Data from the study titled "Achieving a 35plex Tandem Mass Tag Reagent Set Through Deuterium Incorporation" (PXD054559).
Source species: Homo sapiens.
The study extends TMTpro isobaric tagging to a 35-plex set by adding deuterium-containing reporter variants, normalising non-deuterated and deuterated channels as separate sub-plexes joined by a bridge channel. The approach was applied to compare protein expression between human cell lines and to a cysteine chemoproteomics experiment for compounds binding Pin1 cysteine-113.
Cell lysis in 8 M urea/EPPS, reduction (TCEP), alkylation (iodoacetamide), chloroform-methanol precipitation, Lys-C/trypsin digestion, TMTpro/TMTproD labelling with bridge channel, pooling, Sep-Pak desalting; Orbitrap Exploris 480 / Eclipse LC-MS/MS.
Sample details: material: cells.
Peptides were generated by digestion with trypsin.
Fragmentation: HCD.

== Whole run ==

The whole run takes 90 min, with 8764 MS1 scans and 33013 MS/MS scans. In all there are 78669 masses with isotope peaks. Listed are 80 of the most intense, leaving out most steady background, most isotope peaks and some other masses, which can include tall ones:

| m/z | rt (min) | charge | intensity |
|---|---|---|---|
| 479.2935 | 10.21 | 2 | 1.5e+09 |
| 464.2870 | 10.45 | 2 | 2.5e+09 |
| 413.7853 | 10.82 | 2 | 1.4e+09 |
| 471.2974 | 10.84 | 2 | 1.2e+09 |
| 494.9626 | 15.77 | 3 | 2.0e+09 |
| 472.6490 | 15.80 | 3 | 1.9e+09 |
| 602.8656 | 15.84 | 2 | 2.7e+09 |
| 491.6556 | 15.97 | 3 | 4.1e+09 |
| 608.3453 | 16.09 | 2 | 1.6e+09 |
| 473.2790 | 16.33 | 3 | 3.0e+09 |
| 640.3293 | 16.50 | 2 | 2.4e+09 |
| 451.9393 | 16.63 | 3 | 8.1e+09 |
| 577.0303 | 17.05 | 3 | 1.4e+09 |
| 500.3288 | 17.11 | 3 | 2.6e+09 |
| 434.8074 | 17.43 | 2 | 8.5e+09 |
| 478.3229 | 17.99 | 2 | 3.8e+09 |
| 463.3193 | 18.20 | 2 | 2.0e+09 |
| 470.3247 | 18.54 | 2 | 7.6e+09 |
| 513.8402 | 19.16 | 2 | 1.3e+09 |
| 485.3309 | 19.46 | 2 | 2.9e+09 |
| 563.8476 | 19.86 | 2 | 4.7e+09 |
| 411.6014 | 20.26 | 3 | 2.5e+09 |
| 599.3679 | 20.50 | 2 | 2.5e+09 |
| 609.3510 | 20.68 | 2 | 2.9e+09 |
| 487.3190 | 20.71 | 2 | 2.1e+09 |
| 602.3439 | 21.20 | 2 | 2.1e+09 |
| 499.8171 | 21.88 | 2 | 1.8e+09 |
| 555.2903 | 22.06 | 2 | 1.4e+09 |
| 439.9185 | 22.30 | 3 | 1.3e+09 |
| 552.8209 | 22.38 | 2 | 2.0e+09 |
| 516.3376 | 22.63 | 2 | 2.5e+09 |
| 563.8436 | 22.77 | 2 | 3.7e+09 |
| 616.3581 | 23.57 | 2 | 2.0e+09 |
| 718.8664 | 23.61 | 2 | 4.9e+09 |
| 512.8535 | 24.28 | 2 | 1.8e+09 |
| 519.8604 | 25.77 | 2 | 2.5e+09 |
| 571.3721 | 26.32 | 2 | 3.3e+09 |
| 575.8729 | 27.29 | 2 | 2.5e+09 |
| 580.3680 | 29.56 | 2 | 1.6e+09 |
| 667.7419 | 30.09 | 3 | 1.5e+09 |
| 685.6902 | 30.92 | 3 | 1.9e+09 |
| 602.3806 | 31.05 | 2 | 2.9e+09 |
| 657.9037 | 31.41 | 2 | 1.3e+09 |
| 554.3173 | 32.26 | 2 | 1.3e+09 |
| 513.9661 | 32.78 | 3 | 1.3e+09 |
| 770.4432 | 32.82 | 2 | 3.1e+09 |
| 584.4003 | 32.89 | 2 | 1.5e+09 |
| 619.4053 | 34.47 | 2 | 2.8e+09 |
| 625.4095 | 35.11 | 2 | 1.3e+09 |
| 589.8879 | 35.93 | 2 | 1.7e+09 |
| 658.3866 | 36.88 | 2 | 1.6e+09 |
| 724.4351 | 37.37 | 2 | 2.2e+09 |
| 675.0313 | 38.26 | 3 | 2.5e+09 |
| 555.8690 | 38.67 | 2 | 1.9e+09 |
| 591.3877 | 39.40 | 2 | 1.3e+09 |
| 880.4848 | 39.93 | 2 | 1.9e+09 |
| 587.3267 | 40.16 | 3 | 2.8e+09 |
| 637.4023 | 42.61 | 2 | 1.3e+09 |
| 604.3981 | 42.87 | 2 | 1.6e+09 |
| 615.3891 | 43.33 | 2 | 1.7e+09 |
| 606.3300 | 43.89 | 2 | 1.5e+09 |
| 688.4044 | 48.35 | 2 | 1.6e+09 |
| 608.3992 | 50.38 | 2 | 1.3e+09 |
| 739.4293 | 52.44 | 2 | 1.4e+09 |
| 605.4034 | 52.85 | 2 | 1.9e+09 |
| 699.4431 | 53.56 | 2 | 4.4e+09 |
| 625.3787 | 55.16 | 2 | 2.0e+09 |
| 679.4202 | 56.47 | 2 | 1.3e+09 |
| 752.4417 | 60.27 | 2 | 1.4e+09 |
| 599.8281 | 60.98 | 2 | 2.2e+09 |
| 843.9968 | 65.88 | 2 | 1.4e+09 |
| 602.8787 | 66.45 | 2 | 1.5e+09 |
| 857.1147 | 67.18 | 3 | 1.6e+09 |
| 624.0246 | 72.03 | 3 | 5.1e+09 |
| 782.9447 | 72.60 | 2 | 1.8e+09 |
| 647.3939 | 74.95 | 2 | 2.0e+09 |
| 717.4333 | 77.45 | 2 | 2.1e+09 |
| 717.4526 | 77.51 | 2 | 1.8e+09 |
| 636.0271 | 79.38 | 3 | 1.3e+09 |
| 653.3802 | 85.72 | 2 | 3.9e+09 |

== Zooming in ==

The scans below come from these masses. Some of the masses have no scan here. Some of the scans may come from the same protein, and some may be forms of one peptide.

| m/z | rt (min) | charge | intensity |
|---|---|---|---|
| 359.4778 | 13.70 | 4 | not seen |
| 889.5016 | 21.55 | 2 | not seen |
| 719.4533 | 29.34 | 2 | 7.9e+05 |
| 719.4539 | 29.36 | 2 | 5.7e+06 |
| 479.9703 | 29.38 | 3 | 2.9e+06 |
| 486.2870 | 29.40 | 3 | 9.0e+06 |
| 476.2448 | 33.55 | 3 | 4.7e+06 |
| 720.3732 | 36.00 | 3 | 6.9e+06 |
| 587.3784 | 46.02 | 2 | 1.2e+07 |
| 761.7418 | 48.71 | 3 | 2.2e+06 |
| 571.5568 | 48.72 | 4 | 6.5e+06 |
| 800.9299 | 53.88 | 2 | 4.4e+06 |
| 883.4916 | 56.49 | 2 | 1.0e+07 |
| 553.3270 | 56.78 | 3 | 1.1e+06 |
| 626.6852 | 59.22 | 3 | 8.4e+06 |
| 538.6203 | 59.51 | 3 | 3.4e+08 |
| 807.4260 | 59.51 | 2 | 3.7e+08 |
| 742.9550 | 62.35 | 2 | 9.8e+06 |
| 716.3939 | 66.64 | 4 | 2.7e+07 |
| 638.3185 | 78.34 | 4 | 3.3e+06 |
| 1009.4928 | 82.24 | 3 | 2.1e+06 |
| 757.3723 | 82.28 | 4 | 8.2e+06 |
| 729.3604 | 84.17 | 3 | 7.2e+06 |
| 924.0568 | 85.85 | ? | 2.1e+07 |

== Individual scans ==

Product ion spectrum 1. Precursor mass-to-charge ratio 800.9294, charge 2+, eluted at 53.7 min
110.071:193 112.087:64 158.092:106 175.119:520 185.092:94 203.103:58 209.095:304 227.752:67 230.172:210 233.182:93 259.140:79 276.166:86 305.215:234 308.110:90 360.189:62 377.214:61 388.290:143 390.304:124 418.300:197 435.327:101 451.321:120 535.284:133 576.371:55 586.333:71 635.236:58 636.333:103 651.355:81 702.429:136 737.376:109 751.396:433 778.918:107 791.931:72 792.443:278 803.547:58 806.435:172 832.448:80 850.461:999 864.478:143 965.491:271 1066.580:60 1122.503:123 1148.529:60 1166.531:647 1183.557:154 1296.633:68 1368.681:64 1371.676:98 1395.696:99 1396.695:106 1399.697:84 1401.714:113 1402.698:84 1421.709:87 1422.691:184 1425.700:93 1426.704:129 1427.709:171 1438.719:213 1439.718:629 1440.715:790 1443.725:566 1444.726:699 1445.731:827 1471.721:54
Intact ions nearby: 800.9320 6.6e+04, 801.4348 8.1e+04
Interpreted peaks: [(175.12, "y1 +R"), (276.17, "y2 +T"), (377.21, "y3 +T"), (535.28, "y5 +GT"), (636.33, "y6 +T"), (737.38, "y7 +T"), (850.46, "y8 +L"), (965.49, "y9 +D"), (1183.56, "y10 +W[Dioxidation]"), (418.30, "b1 +[TMTpro]-L"), (751.40, "b3 +W[Dioxidation]D"), (864.48, "b4 +L"), (1066.58, "b6 +TT"), (158.09, "y1-NH3"), (259.14, "y2-NH3"), (360.19, "y3-NH3"), (832.45, "y8-H2O"), (1166.53, "y10-NH3"), (390.30, "a1"), (791.93, "parent-H2O²⁺"), (112.09, "Imm-R-NH3"), (305.22, "whole tag")]
Candidate: [TMTpro]-LW[Dioxidation]DLTTGTTTR
Probability correct: 90%
Other contenders: none in contention

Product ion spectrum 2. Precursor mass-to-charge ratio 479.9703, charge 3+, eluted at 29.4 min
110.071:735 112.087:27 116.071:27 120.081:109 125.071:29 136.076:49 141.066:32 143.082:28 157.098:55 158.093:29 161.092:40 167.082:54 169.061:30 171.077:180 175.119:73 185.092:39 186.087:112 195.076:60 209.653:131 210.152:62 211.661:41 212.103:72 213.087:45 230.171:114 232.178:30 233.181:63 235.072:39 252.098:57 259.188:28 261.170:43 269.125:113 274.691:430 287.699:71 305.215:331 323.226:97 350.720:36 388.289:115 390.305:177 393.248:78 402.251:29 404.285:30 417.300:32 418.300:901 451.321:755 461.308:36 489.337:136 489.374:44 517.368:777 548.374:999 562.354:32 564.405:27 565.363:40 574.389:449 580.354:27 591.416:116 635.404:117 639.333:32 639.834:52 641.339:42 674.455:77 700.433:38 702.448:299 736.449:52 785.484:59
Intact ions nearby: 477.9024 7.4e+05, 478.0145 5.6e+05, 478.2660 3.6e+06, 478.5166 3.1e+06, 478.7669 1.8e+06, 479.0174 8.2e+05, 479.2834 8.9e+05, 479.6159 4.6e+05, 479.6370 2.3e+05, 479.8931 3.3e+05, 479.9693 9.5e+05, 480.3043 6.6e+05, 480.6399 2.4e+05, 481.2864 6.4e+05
Interpreted peaks: [(451.32, "y1 +K[TMTpro]"), (548.37, "y2 +P"), (274.69, "y2²⁺"), (635.40, "y3 +S"), (736.45, "y4 +T"), (418.30, "b1 +[TMTpro]-L"), (517.37, "b2 +V"), (574.39, "b3 +G"), (702.45, "b4 +Q"), (785.48, "b5-H2O"), (390.31, "a1"), (489.37, "a2"), (674.46, "a4"), (157.10, "int. VG"), (158.09, "int. GQ-CO"), (167.08, "int. SP-H2O"), (185.09, "int. SP"), (186.09, "int. GQ"), (305.22, "whole tag")]
Candidate: [TMTpro]-LVGQTSPK[TMTpro]
Probability correct: 99%
Other contenders: none in contention

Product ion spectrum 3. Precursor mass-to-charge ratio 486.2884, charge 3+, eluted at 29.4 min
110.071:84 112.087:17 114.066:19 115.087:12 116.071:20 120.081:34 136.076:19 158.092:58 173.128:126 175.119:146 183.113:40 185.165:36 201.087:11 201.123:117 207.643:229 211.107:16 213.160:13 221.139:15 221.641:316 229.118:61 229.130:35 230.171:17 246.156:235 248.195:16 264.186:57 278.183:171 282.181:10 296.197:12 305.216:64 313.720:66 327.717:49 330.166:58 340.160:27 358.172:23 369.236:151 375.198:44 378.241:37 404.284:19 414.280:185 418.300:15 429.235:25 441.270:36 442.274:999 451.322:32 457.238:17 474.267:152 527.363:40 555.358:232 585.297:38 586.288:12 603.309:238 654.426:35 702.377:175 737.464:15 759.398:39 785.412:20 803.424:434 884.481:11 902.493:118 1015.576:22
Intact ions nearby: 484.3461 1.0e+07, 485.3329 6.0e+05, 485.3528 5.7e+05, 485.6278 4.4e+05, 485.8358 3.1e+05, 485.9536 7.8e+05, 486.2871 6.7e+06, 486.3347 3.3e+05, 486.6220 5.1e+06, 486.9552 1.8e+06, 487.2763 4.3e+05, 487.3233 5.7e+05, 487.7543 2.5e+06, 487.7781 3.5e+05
Interpreted peaks: none made
Candidate: none found

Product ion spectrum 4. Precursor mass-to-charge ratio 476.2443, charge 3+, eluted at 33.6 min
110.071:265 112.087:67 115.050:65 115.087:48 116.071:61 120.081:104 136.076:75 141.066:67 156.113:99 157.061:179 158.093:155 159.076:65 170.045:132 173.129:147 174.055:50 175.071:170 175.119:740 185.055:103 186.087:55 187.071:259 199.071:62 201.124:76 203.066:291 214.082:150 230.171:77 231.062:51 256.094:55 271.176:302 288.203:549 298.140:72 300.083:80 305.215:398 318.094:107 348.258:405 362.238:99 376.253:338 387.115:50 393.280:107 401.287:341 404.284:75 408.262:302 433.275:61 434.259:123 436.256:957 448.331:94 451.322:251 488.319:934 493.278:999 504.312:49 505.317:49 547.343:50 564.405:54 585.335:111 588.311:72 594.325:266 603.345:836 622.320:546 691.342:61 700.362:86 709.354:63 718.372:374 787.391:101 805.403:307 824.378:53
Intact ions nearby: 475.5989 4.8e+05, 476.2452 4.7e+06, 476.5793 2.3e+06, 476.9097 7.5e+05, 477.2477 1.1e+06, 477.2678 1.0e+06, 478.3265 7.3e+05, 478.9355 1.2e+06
Interpreted peaks: [(175.12, "y1 +R"), (288.20, "y2 +L"), (401.29, "y3 +I"), (488.32, "y4 +S"), (603.35, "y5 +D"), (718.37, "y6 +D"), (805.40, "y7 +S"), (436.26, "b1 +[TMTpro]-M"), (493.28, "b2 +G"), (622.32, "b3 +E"), (709.35, "b4 +S"), (824.38, "b5 +D"), (158.09, "y1-NH3"), (271.18, "y2-NH3"), (585.34, "y5-H2O"), (700.36, "y6-H2O"), (787.39, "y7-H2O"), (691.34, "b4-H2O"), (408.26, "a1"), (594.33, "a3"), (159.08, "int. GE-CO"), (173.13, "int. SI-CO"), (175.07, "int. SD-CO"), (185.06, "int. SD-H2O"), (187.07, "int. GE"), (201.12, "int. SI"), (203.07, "int. SD"), (231.06, "int. DD"), (300.08, "int. SDD-H2O"), (318.09, "int. SDD"), (112.09, "Imm-R-NH3"), (305.22, "whole tag")]
Candidate: [TMTpro]-MGESDDSILR
Probability correct: 99%
Other contenders: none in contention

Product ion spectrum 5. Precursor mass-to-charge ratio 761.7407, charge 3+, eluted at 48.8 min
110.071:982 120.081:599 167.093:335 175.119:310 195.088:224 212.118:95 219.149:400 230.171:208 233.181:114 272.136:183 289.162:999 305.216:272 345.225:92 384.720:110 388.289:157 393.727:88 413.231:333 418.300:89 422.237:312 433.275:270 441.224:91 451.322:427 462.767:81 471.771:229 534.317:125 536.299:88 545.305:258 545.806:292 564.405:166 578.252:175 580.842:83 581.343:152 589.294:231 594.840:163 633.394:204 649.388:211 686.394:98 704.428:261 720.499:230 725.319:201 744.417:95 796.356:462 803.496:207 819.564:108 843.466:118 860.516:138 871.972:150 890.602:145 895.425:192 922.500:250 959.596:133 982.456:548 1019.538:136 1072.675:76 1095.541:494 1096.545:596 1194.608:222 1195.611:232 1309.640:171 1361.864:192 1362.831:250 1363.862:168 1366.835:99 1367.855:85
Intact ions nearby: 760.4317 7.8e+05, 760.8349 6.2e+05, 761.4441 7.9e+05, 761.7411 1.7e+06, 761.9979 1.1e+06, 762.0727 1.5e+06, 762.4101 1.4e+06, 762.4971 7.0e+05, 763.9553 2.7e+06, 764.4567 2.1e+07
Interpreted peaks: [(175.12, "y1 +R"), (289.16, "y2 +N"), (578.25, "y5 +SSD"), (725.32, "y6 +F"), (796.36, "y7 +A"), (895.43, "y8 +V"), (982.46, "y9 +S"), (1095.54, "y10 +L"), (1194.61, "y11 +V"), (1309.64, "y12 +D"), (441.22, "b4"), (545.31, "b7²⁺ +TK[TMTpro]D"), (594.84, "b8²⁺ +V"), (272.14, "y2-NH3"), (589.29, "y11-NH3²⁺"), (536.30, "b7-H2O²⁺"), (219.15, "a2"), (413.23, "a4"), (167.09, "int. GH-CO"), (195.09, "int. GH"), (110.07, "Imm-H"), (120.08, "Imm-F"), (305.22, "whole tag"), (545.81, "b7²⁺ M+1"), (1096.55, "y10 M+1"), (1195.61, "y11 M+1")]
Candidate: FVGHTK[TMTpro]DVLSVAFSSDNR
Probability correct: 99%
Other contenders: none in contention

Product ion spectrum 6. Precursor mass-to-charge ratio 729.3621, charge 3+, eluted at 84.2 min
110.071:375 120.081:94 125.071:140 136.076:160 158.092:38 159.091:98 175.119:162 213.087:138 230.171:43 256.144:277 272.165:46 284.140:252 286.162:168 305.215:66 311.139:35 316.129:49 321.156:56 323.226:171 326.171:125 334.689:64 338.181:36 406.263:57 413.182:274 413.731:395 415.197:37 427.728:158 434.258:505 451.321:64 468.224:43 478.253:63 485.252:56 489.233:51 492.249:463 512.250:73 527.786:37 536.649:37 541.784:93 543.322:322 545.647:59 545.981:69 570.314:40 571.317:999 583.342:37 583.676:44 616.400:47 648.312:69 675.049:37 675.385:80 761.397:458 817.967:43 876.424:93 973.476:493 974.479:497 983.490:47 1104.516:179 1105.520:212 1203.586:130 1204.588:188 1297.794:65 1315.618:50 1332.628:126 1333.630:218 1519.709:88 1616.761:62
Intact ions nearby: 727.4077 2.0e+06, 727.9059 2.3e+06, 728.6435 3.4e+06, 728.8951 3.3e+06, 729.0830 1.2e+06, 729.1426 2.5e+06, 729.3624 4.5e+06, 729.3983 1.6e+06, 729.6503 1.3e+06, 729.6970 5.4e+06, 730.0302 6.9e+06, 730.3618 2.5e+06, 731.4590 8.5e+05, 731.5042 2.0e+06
Interpreted peaks: [(175.12, "y1 +R"), (338.18, "y2 +Y"), (485.25, "y3 +F"), (648.31, "y4 +Y"), (761.40, "y5 +L"), (876.42, "y6 +D"), (973.48, "y7 +P"), (1104.52, "y8 +M"), (1203.59, "y9 +V"), (1332.63, "y10 +E"), (434.26, "b1 +[TMTpro]-E"), (571.32, "b2 +H"), (286.16, "b2²⁺"), (334.69, "b3²⁺ +P"), (427.73, "b4²⁺ +W"), (983.49, "b5 +E"), (492.25, "b5²⁺"), (541.78, "b6²⁺ +V"), (158.09, "y1-NH3"), (321.16, "y2-NH3"), (468.22, "y3-NH3"), (406.26, "a1"), (543.32, "a2"), (213.09, "int. PD"), (256.14, "int. PW-CO"), (284.14, "int. PW"), (311.14, "int. YF"), (316.13, "int. WE"), (326.17, "int. PDL"), (413.18, "int. PWE"), (415.20, "int. WEV"), (489.23, "int. PDLY"), (512.25, "int. PWEV"), (110.07, "Imm-H"), (120.08, "Imm-F"), (136.08, "Imm-Y"), (159.09, "Imm-W"), (305.22, "whole tag"), (974.48, "y7 M+1"), (1105.52, "y8 M+1"), (1204.59, "y9 M+1")]
Candidate: [TMTpro]-EHPWEVMPDLYFYR
Probability correct: 99%
Other contenders: none in contention

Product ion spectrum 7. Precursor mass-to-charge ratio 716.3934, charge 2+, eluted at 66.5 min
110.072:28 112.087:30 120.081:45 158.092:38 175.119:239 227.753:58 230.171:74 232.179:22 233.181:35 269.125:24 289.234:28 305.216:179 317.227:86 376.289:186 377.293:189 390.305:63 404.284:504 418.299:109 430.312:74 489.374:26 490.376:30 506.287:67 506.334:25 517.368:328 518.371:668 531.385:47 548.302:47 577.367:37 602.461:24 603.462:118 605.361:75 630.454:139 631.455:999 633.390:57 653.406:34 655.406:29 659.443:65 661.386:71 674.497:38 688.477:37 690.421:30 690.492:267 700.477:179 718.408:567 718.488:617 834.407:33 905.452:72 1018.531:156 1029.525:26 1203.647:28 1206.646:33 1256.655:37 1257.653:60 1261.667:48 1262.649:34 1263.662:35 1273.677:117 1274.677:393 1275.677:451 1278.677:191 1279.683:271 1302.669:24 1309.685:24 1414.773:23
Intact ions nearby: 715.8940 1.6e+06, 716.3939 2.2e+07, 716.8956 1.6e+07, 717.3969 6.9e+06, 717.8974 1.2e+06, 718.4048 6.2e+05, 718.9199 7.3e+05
Interpreted peaks: none made
Candidate: none found

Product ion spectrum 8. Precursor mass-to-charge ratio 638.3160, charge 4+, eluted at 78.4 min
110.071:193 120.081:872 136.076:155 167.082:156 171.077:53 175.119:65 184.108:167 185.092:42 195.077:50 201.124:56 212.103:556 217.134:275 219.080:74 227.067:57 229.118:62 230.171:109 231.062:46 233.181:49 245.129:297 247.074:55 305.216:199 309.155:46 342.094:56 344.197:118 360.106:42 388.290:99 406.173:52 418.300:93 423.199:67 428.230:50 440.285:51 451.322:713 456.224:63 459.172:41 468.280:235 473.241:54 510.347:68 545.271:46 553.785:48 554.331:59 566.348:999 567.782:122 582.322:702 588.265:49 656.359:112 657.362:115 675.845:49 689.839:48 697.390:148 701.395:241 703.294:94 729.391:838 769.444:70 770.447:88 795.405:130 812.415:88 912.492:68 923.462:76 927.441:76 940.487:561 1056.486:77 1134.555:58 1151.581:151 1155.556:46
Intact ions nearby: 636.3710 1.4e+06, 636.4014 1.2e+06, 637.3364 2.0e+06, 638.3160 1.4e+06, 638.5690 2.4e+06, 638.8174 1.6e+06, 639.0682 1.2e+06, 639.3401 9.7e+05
Interpreted peaks: [(451.32, "y1 +K[TMTpro]"), (566.35, "y2 +D"), (697.39, "y3 +M"), (812.42, "y4 +D"), (927.44, "y5 +D"), (1056.49, "y6 +E"), (1155.56, "y7 +V"), (456.22, "y13⁴⁺"), (468.28, "b1 +[TMTpro]-Y"), (582.32, "b2 +N"), (729.39, "b3 +F"), (940.49, "b5 +PN"), (1151.58, "b7 +PN"), (923.46, "b5-NH3"), (1134.56, "b7-NH3"), (440.29, "a1"), (554.33, "a2"), (701.40, "a3"), (912.49, "a5"), (184.11, "int. PN-CO"), (201.12, "int. VE-CO"), (212.10, "int. PN"), (217.13, "int. FP-CO"), (219.08, "int. DM-CO"), (229.12, "int. VE"), (231.06, "int. DD"), (245.13, "int. FP"), (247.07, "int. DM"), (309.16, "int. PNP"), (342.09, "int. EDD-H2O"), (344.20, "int. PFV"), (360.11, "int. EDD"), (423.20, "int. PNPN"), (459.17, "int. VEDD"), (473.24, "int. PFVE"), (588.27, "int. PFVED"), (703.29, "int. PFVEDD"), (120.08, "Imm-F"), (136.08, "Imm-Y"), (305.22, "whole tag")]
Candidate: [TMTpro]-YNFPNPNPFVEDDMDK[TMTpro]
Probability correct: 99%
Other contenders: none in contention

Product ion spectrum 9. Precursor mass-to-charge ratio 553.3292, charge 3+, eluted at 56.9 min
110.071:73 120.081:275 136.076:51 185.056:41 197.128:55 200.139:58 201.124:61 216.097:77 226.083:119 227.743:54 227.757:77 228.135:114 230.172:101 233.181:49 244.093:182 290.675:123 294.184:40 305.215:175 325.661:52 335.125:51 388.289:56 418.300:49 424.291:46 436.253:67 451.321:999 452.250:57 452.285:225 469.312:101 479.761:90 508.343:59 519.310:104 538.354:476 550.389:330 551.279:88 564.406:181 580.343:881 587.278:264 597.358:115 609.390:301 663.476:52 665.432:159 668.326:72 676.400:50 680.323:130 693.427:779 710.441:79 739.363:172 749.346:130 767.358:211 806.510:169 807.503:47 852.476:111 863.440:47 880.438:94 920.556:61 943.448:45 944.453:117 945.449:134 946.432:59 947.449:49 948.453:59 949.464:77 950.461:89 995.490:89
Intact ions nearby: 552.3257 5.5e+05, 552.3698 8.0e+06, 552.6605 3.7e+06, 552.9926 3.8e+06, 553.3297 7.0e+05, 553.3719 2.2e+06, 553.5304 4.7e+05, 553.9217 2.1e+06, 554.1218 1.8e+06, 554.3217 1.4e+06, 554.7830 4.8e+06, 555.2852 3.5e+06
Interpreted peaks: [(451.32, "y1 +K[TMTpro]"), (538.35, "y2 +S"), (609.39, "y3 +A"), (852.48, "y5 +NE"), (452.29, "b1 +[TMTpro]-F"), (580.34, "b2 +Q"), (693.43, "b3 +I"), (806.51, "b4 +I"), (920.56, "b5 +N"), (676.40, "b3-NH3"), (424.29, "a1"), (665.43, "a3"), (200.14, "int. IN-CO"), (216.10, "int. NE-CO"), (226.08, "int. NE-H2O"), (228.14, "int. IN"), (244.09, "int. NE"), (120.08, "Imm-F"), (305.22, "whole tag")]
Candidate: [TMTpro]-FQIINEASK[TMTpro]
Probability correct: 99%
Other contenders: none in contention

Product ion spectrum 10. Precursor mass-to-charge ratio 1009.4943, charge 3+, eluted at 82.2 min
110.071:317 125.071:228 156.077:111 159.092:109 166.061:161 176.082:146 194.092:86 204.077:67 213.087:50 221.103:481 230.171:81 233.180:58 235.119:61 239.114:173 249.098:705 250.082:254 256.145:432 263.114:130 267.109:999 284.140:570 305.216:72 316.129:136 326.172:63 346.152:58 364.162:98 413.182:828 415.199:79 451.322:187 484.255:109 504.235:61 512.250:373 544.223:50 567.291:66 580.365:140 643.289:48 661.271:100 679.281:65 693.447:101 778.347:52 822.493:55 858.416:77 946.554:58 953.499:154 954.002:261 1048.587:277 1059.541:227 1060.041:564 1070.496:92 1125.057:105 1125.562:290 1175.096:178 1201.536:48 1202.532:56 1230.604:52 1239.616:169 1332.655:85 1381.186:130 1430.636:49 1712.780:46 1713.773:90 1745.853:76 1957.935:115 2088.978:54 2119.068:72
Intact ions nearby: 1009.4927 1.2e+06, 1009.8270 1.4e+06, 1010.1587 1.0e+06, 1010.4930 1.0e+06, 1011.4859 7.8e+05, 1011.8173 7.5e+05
Interpreted peaks: [(451.32, "y1 +K[TMTpro]"), (580.37, "y2 +E"), (693.45, "y3 +I"), (822.49, "y4 +E"), (1048.59, "y6 +PE"), (953.50, "y12²⁺"), (1059.54, "y14²⁺ +PD"), (1125.06, "y15²⁺ +M"), (267.11, "b2 +EH"), (364.16, "b3 +P"), (679.28, "b5 +WE"), (778.35, "b6 +V"), (1230.60, "y17-NH3²⁺"), (249.10, "b2-H2O"), (346.15, "b3-H2O"), (661.27, "b5-H2O"), (239.11, "a2"), (326.17, "int. PDL"), (413.18, "int. PWE"), (415.20, "int. WEV"), (512.25, "int. PWEV"), (643.29, "int. PWEVM"), (110.07, "Imm-H"), (159.09, "Imm-W"), (305.22, "whole tag"), (954.00, "y12²⁺ M+1"), (1060.04, "y14²⁺ M+1")]
Candidate: EHPWEVMPDLYFYRDPEEIEK[TMTpro]
Probability correct: 99%
Other contenders: none in contention

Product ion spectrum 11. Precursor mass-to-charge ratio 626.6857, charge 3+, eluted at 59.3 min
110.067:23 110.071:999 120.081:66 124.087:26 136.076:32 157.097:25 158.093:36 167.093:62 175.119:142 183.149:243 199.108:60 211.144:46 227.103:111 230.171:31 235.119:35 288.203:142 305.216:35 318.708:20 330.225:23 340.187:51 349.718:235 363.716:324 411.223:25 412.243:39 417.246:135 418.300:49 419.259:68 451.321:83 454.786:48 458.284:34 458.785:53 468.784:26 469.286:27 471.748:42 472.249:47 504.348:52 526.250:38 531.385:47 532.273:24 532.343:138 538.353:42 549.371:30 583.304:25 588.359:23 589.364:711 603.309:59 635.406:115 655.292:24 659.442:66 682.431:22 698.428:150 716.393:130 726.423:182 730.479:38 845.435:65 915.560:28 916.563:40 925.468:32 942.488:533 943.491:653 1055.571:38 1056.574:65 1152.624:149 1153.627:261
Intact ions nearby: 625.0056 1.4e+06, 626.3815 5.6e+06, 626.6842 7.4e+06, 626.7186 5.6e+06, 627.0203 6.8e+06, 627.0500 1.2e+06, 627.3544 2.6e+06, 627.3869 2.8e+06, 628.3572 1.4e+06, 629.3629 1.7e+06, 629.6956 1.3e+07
Interpreted peaks: [(175.12, "y1 +R"), (288.20, "y2 +L"), (417.25, "y3 +E"), (532.27, "y4 +D"), (603.31, "y5 +A"), (716.39, "y6 +L"), (845.44, "y7 +E"), (942.49, "y8 +P"), (471.75, "y8²⁺"), (1055.57, "y9 +L"), (1152.62, "y10 +P"), (419.26, "b2 +[TMTpro]-GG"), (532.34, "b3 +L"), (589.36, "b4 +G"), (726.42, "b5 +H"), (363.72, "b5²⁺"), (412.24, "b6²⁺ +P"), (468.78, "b7²⁺ +L"), (158.09, "y1-NH3"), (925.47, "y8-NH3"), (504.35, "a3"), (698.43, "a5"), (183.15, "int. PL-CO"), (199.11, "int. PE-CO"), (211.14, "int. PL"), (227.10, "int. PE"), (235.12, "int. HP"), (340.19, "int. LPE"), (411.22, "int. PELA"), (526.25, "int. PELAD"), (655.29, "int. PELADE"), (110.07, "Imm-H"), (305.22, "whole tag"), (469.29, "b7²⁺ M+1"), (472.25, "y8²⁺ M+1")]
Candidate: [TMTpro]-GGLGHPLPELADELR
Probability correct: 99%
Other contenders: none in contention

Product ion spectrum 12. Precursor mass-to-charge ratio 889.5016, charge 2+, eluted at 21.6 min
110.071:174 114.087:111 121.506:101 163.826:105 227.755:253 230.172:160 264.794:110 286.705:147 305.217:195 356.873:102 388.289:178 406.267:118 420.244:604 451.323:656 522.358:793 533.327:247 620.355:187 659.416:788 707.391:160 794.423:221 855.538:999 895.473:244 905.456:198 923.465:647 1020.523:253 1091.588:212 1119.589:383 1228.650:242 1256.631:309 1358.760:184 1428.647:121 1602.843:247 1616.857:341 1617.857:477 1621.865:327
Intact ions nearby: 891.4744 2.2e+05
Interpreted peaks: [(451.32, "y1 +K[TMTpro]"), (522.36, "y2 +A"), (659.42, "y3 +H"), (855.54, "y5 +PV"), (1358.76, "y10"), (420.24, "b1 +[TMTpro]-D"), (533.33, "b2 +L"), (620.36, "b3 +S"), (707.39, "b4 +S"), (794.42, "b5 +S"), (923.47, "b6 +E"), (1020.52, "b7 +P"), (1119.59, "b8 +V"), (1228.65, "y9-NH3"), (905.46, "b6-H2O"), (895.47, "a6"), (1091.59, "a8"), (110.07, "Imm-H"), (305.22, "whole tag")]
Candidate: [TMTpro]-DLSSSEPVHAK[TMTpro]
Probability correct: 99%
Other contenders: none in contention

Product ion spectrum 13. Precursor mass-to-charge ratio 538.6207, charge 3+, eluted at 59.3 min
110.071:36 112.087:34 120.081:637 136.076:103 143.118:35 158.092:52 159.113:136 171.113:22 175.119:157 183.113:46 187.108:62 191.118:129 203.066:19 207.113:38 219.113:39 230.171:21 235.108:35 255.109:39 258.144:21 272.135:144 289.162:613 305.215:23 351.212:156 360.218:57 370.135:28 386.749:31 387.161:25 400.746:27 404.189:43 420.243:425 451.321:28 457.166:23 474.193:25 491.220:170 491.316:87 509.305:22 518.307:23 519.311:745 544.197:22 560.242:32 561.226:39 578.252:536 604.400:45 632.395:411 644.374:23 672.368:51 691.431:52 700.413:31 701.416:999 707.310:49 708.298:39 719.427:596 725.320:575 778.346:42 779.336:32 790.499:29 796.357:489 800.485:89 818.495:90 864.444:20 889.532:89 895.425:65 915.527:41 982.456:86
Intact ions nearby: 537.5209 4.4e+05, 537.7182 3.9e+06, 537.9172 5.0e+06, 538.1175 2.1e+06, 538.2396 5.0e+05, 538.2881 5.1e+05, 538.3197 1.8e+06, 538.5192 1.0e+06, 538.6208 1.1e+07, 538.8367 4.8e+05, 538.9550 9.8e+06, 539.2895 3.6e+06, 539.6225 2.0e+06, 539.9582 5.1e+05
Compared with scan 5, the neutral mass is about 669.36 Da lighter. The peaks in common include scan 5's y1, y2, y5, y6, y7, y8 and y9.
Interpreted peaks: [(175.12, "y1 +R"), (289.16, "y2 +N"), (404.19, "y3 +D"), (491.22, "y4 +S"), (578.25, "y5 +S"), (725.32, "y6 +F"), (796.36, "y7 +A"), (895.43, "y8 +V"), (982.46, "y9 +S"), (420.24, "b1 +[TMTpro]-D"), (519.31, "b2 +V"), (632.40, "b3 +L"), (719.43, "b4 +S"), (818.50, "b5 +V"), (889.53, "b6 +A"), (158.09, "y1-NH3"), (272.14, "y2-NH3"), (387.16, "y3-NH3"), (474.19, "y4-NH3"), (560.24, "y5-H2O"), (561.23, "y5-NH3"), (707.31, "y6-H2O"), (708.30, "y6-NH3"), (778.35, "y7-H2O"), (779.34, "y7-NH3"), (701.42, "b4-H2O"), (800.49, "b5-H2O"), (491.32, "a2"), (604.40, "a3"), (691.43, "a4"), (790.50, "a5"), (143.12, "int. VA-CO"), (159.11, "int. SV-CO"), (171.11, "int. VA"), (187.11, "int. SV"), (191.12, "int. AF-CO"), (203.07, "int. SD"), (207.11, "int. FS-CO"), (219.11, "int. AF"), (235.11, "int. FS"), (258.14, "int. SVA"), (112.09, "Imm-R-NH3"), (120.08, "Imm-F"), (305.22, "whole tag")]
Candidate: [TMTpro]-DVLSVAFSSDNR
Probability correct: 99%
Other contenders: none in contention

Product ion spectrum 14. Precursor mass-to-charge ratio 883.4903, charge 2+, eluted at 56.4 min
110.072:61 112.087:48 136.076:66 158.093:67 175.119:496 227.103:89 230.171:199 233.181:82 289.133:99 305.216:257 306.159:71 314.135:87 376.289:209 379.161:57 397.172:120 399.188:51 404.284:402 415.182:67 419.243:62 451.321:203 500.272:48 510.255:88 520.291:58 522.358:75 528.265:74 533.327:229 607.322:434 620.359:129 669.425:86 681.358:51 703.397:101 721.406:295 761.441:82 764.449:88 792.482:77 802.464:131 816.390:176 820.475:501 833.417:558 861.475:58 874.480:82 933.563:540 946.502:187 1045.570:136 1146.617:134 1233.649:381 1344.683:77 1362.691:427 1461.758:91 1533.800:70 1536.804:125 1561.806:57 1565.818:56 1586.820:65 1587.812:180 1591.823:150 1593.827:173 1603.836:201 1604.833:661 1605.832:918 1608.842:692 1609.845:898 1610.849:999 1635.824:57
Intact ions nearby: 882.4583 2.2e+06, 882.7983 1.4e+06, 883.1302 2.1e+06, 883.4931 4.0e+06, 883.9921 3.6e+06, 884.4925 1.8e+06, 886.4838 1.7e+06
Interpreted peaks: [(175.12, "y1 +R"), (306.16, "y2 +M"), (419.24, "y3 +I"), (520.29, "y4 +T"), (607.32, "y5 +S"), (833.42, "y7 +PE"), (946.50, "y8 +I"), (1045.57, "y9 +V"), (1146.62, "y10 +T"), (1233.65, "y11 +S"), (1362.69, "y12 +E"), (404.28, "b1 +[TMTpro]-V"), (533.33, "b2 +E"), (620.36, "b3 +S"), (721.41, "b4 +T"), (820.48, "b5 +V"), (933.56, "b6 +I"), (158.09, "y1-NH3"), (289.13, "y2-NH3"), (816.39, "y7-NH3"), (1344.68, "y12-H2O"), (703.40, "b4-H2O"), (802.46, "b5-H2O"), (376.29, "a1"), (792.48, "a5"), (874.48, "parent-H2O²⁺"), (227.10, "int. PE"), (314.14, "int. PES"), (415.18, "int. PEST"), (528.27, "int. PESTI"), (112.09, "Imm-R-NH3"), (305.22, "whole tag")]
Candidate: [TMTpro]-VESTVIPESTIMR
Probability correct: 99%
Other contenders: none in contention

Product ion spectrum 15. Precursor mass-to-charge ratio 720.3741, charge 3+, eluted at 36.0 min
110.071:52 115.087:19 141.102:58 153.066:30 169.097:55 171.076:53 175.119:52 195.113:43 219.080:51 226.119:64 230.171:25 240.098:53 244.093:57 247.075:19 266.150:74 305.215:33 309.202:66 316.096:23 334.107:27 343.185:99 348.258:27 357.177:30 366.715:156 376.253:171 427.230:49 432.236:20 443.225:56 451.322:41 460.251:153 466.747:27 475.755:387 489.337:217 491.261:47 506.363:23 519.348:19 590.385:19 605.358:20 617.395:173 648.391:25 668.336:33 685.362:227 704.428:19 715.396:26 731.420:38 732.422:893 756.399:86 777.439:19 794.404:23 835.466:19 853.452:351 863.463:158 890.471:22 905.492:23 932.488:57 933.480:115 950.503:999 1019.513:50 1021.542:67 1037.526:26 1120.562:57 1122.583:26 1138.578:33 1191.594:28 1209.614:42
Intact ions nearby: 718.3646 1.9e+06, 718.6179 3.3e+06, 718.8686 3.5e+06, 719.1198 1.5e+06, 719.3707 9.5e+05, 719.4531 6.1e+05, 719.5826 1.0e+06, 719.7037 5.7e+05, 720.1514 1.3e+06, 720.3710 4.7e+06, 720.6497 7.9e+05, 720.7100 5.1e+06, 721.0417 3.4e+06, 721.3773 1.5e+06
Interpreted peaks: [(175.12, "y1 +R"), (460.25, "y4 +PST"), (685.36, "y6 +PQ"), (343.19, "y6²⁺"), (756.40, "y7 +A"), (853.45, "y8 +P"), (427.23, "y8²⁺"), (475.76, "y9²⁺ +P"), (1021.54, "y10 +A"), (1122.58, "y11 +T"), (376.25, "b1 +[TMTpro]-A"), (489.34, "b2 +L"), (617.40, "b3 +Q"), (732.42, "b4 +D"), (863.46, "b5 +M"), (950.50, "b6 +S"), (1037.53, "b7 +S"), (1138.58, "b8 +T"), (1209.61, "b9 +A"), (443.23, "y4-NH3"), (668.34, "y6-NH3"), (466.75, "y9-H2O²⁺"), (715.40, "b4-NH3"), (932.49, "b6-H2O"), (1019.51, "b7-H2O"), (1120.56, "b8-H2O"), (1191.59, "b9-H2O"), (348.26, "a1"), (704.43, "a4"), (835.47, "a5"), (141.10, "int. AP-CO"), (169.10, "int. AP"), (195.11, "int. PP"), (219.08, "int. MS"), (226.12, "int. PQ"), (244.09, "int. QD"), (247.08, "int. DM"), (266.15, "int. APP"), (316.10, "int. DMS-H2O"), (334.11, "int. DMS"), (357.18, "int. LQD"), (491.26, "int. PPAPQ"), (305.22, "whole tag")]
Candidate: [TMTpro]-ALQDMSSTAPPAPQPSTR
Probability correct: 99%
Other contenders: none in contention

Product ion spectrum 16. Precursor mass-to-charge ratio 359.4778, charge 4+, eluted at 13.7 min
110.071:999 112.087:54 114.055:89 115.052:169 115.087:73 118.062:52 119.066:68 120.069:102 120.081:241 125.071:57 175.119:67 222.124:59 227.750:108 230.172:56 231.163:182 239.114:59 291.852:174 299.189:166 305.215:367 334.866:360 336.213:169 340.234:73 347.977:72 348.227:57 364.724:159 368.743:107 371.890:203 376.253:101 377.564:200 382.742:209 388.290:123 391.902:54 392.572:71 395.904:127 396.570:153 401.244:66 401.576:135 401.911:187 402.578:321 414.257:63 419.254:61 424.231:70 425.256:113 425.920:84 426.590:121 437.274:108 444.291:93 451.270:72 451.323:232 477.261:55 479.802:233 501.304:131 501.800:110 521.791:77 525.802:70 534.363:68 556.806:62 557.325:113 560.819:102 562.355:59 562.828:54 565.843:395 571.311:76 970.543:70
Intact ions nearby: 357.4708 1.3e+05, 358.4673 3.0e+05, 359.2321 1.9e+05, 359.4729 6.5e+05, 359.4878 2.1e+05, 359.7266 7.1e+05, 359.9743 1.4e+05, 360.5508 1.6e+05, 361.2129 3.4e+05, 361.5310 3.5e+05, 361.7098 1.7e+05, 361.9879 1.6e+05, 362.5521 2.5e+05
Interpreted peaks: [(451.32, "y1 +K[TMTpro]"), (534.36, "y2 +T[Dehydrated]"), (336.21, "y3²⁺ +H"), (364.72, "y4²⁺ +G"), (414.26, "y5²⁺ +V"), (231.16, "b1²⁺ +[TMTpro]-R"), (382.74, "b4²⁺ +FVG"), (451.27, "b5²⁺ +H"), (110.07, "Imm-H"), (112.09, "Imm-R-NH3"), (120.08, "Imm-F"), (305.22, "whole tag")]
Candidate: [TMTpro]-RFVGHT[Dehydrated]K[TMTpro]
Probability correct: 90%
Other contenders: none in contention

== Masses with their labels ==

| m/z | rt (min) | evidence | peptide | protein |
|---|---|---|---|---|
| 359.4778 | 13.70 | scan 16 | [TMTpro]-RFVGHT[Dehydrated]K[TMTpro] | RACK1 |
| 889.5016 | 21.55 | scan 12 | [TMTpro]-DLSSSEPVHAK[TMTpro] | NOC3L |
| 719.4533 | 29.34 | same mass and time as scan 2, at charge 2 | [TMTpro]-LVGQTSPK[TMTpro] | NOP58 |
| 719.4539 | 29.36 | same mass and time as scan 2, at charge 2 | [TMTpro]-LVGQTSPK[TMTpro] | NOP58 |
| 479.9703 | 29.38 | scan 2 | [TMTpro]-LVGQTSPK[TMTpro] | NOP58 |
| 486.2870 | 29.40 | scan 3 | unknown | - |
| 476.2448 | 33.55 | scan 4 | [TMTpro]-MGESDDSILR | RPS21 |
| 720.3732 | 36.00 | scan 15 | [TMTpro]-ALQDMSSTAPPAPQPSTR | INPPL1 |
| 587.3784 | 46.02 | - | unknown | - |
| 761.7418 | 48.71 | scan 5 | FVGHTK[TMTpro]DVLSVAFSSDNR | RACK1 |
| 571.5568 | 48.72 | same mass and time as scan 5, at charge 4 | FVGHTK[TMTpro]DVLSVAFSSDNR | RACK1 |
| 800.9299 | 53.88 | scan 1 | [TMTpro]-LW[Dioxidation]DLTTGTTTR | RACK1 |
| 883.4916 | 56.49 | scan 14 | [TMTpro]-VESTVIPESTIMR | AKAP9 |
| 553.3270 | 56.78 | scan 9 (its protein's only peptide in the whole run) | [TMTpro]-FQIINEASK[TMTpro] | GANC (rests on one peptide) |
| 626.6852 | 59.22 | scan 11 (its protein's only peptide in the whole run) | [TMTpro]-GGLGHPLPELADELR | SEMA4C (rests on one peptide) |
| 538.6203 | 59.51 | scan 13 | [TMTpro]-DVLSVAFSSDNR | RACK1 |
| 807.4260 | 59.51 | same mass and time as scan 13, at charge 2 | [TMTpro]-DVLSVAFSSDNR | RACK1 |
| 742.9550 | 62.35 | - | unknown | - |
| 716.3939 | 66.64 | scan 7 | unknown | - |
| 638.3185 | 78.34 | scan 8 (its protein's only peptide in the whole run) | [TMTpro]-YNFPNPNPFVEDDMDK[TMTpro] | EIF3D (rests on one peptide) |
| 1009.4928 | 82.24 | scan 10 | EHPWEVMPDLYFYRDPEEIEK[TMTpro] | RPSA2 (or a close relative) |
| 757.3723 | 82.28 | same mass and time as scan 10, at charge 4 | EHPWEVMPDLYFYRDPEEIEK[TMTpro] | RPSA2 (or a close relative) |
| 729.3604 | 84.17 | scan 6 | [TMTpro]-EHPWEVMPDLYFYR | RPSA2 (or a close relative) |
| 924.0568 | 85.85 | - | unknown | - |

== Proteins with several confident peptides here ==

- Scans 1, 5, 13 and 16: 4 peptides of Small ribosomal subunit protein RACK1 (RACK1, P63244). These scans cover residues 89-118 of its 317 residues.
- Scans 6 and 10: 2 peptides of Small ribosomal subunit protein uS2B (RPSA2, A0A8I5KQE6). These scans cover residues 192-212 of its 295 residues. Each could also come from a close relative.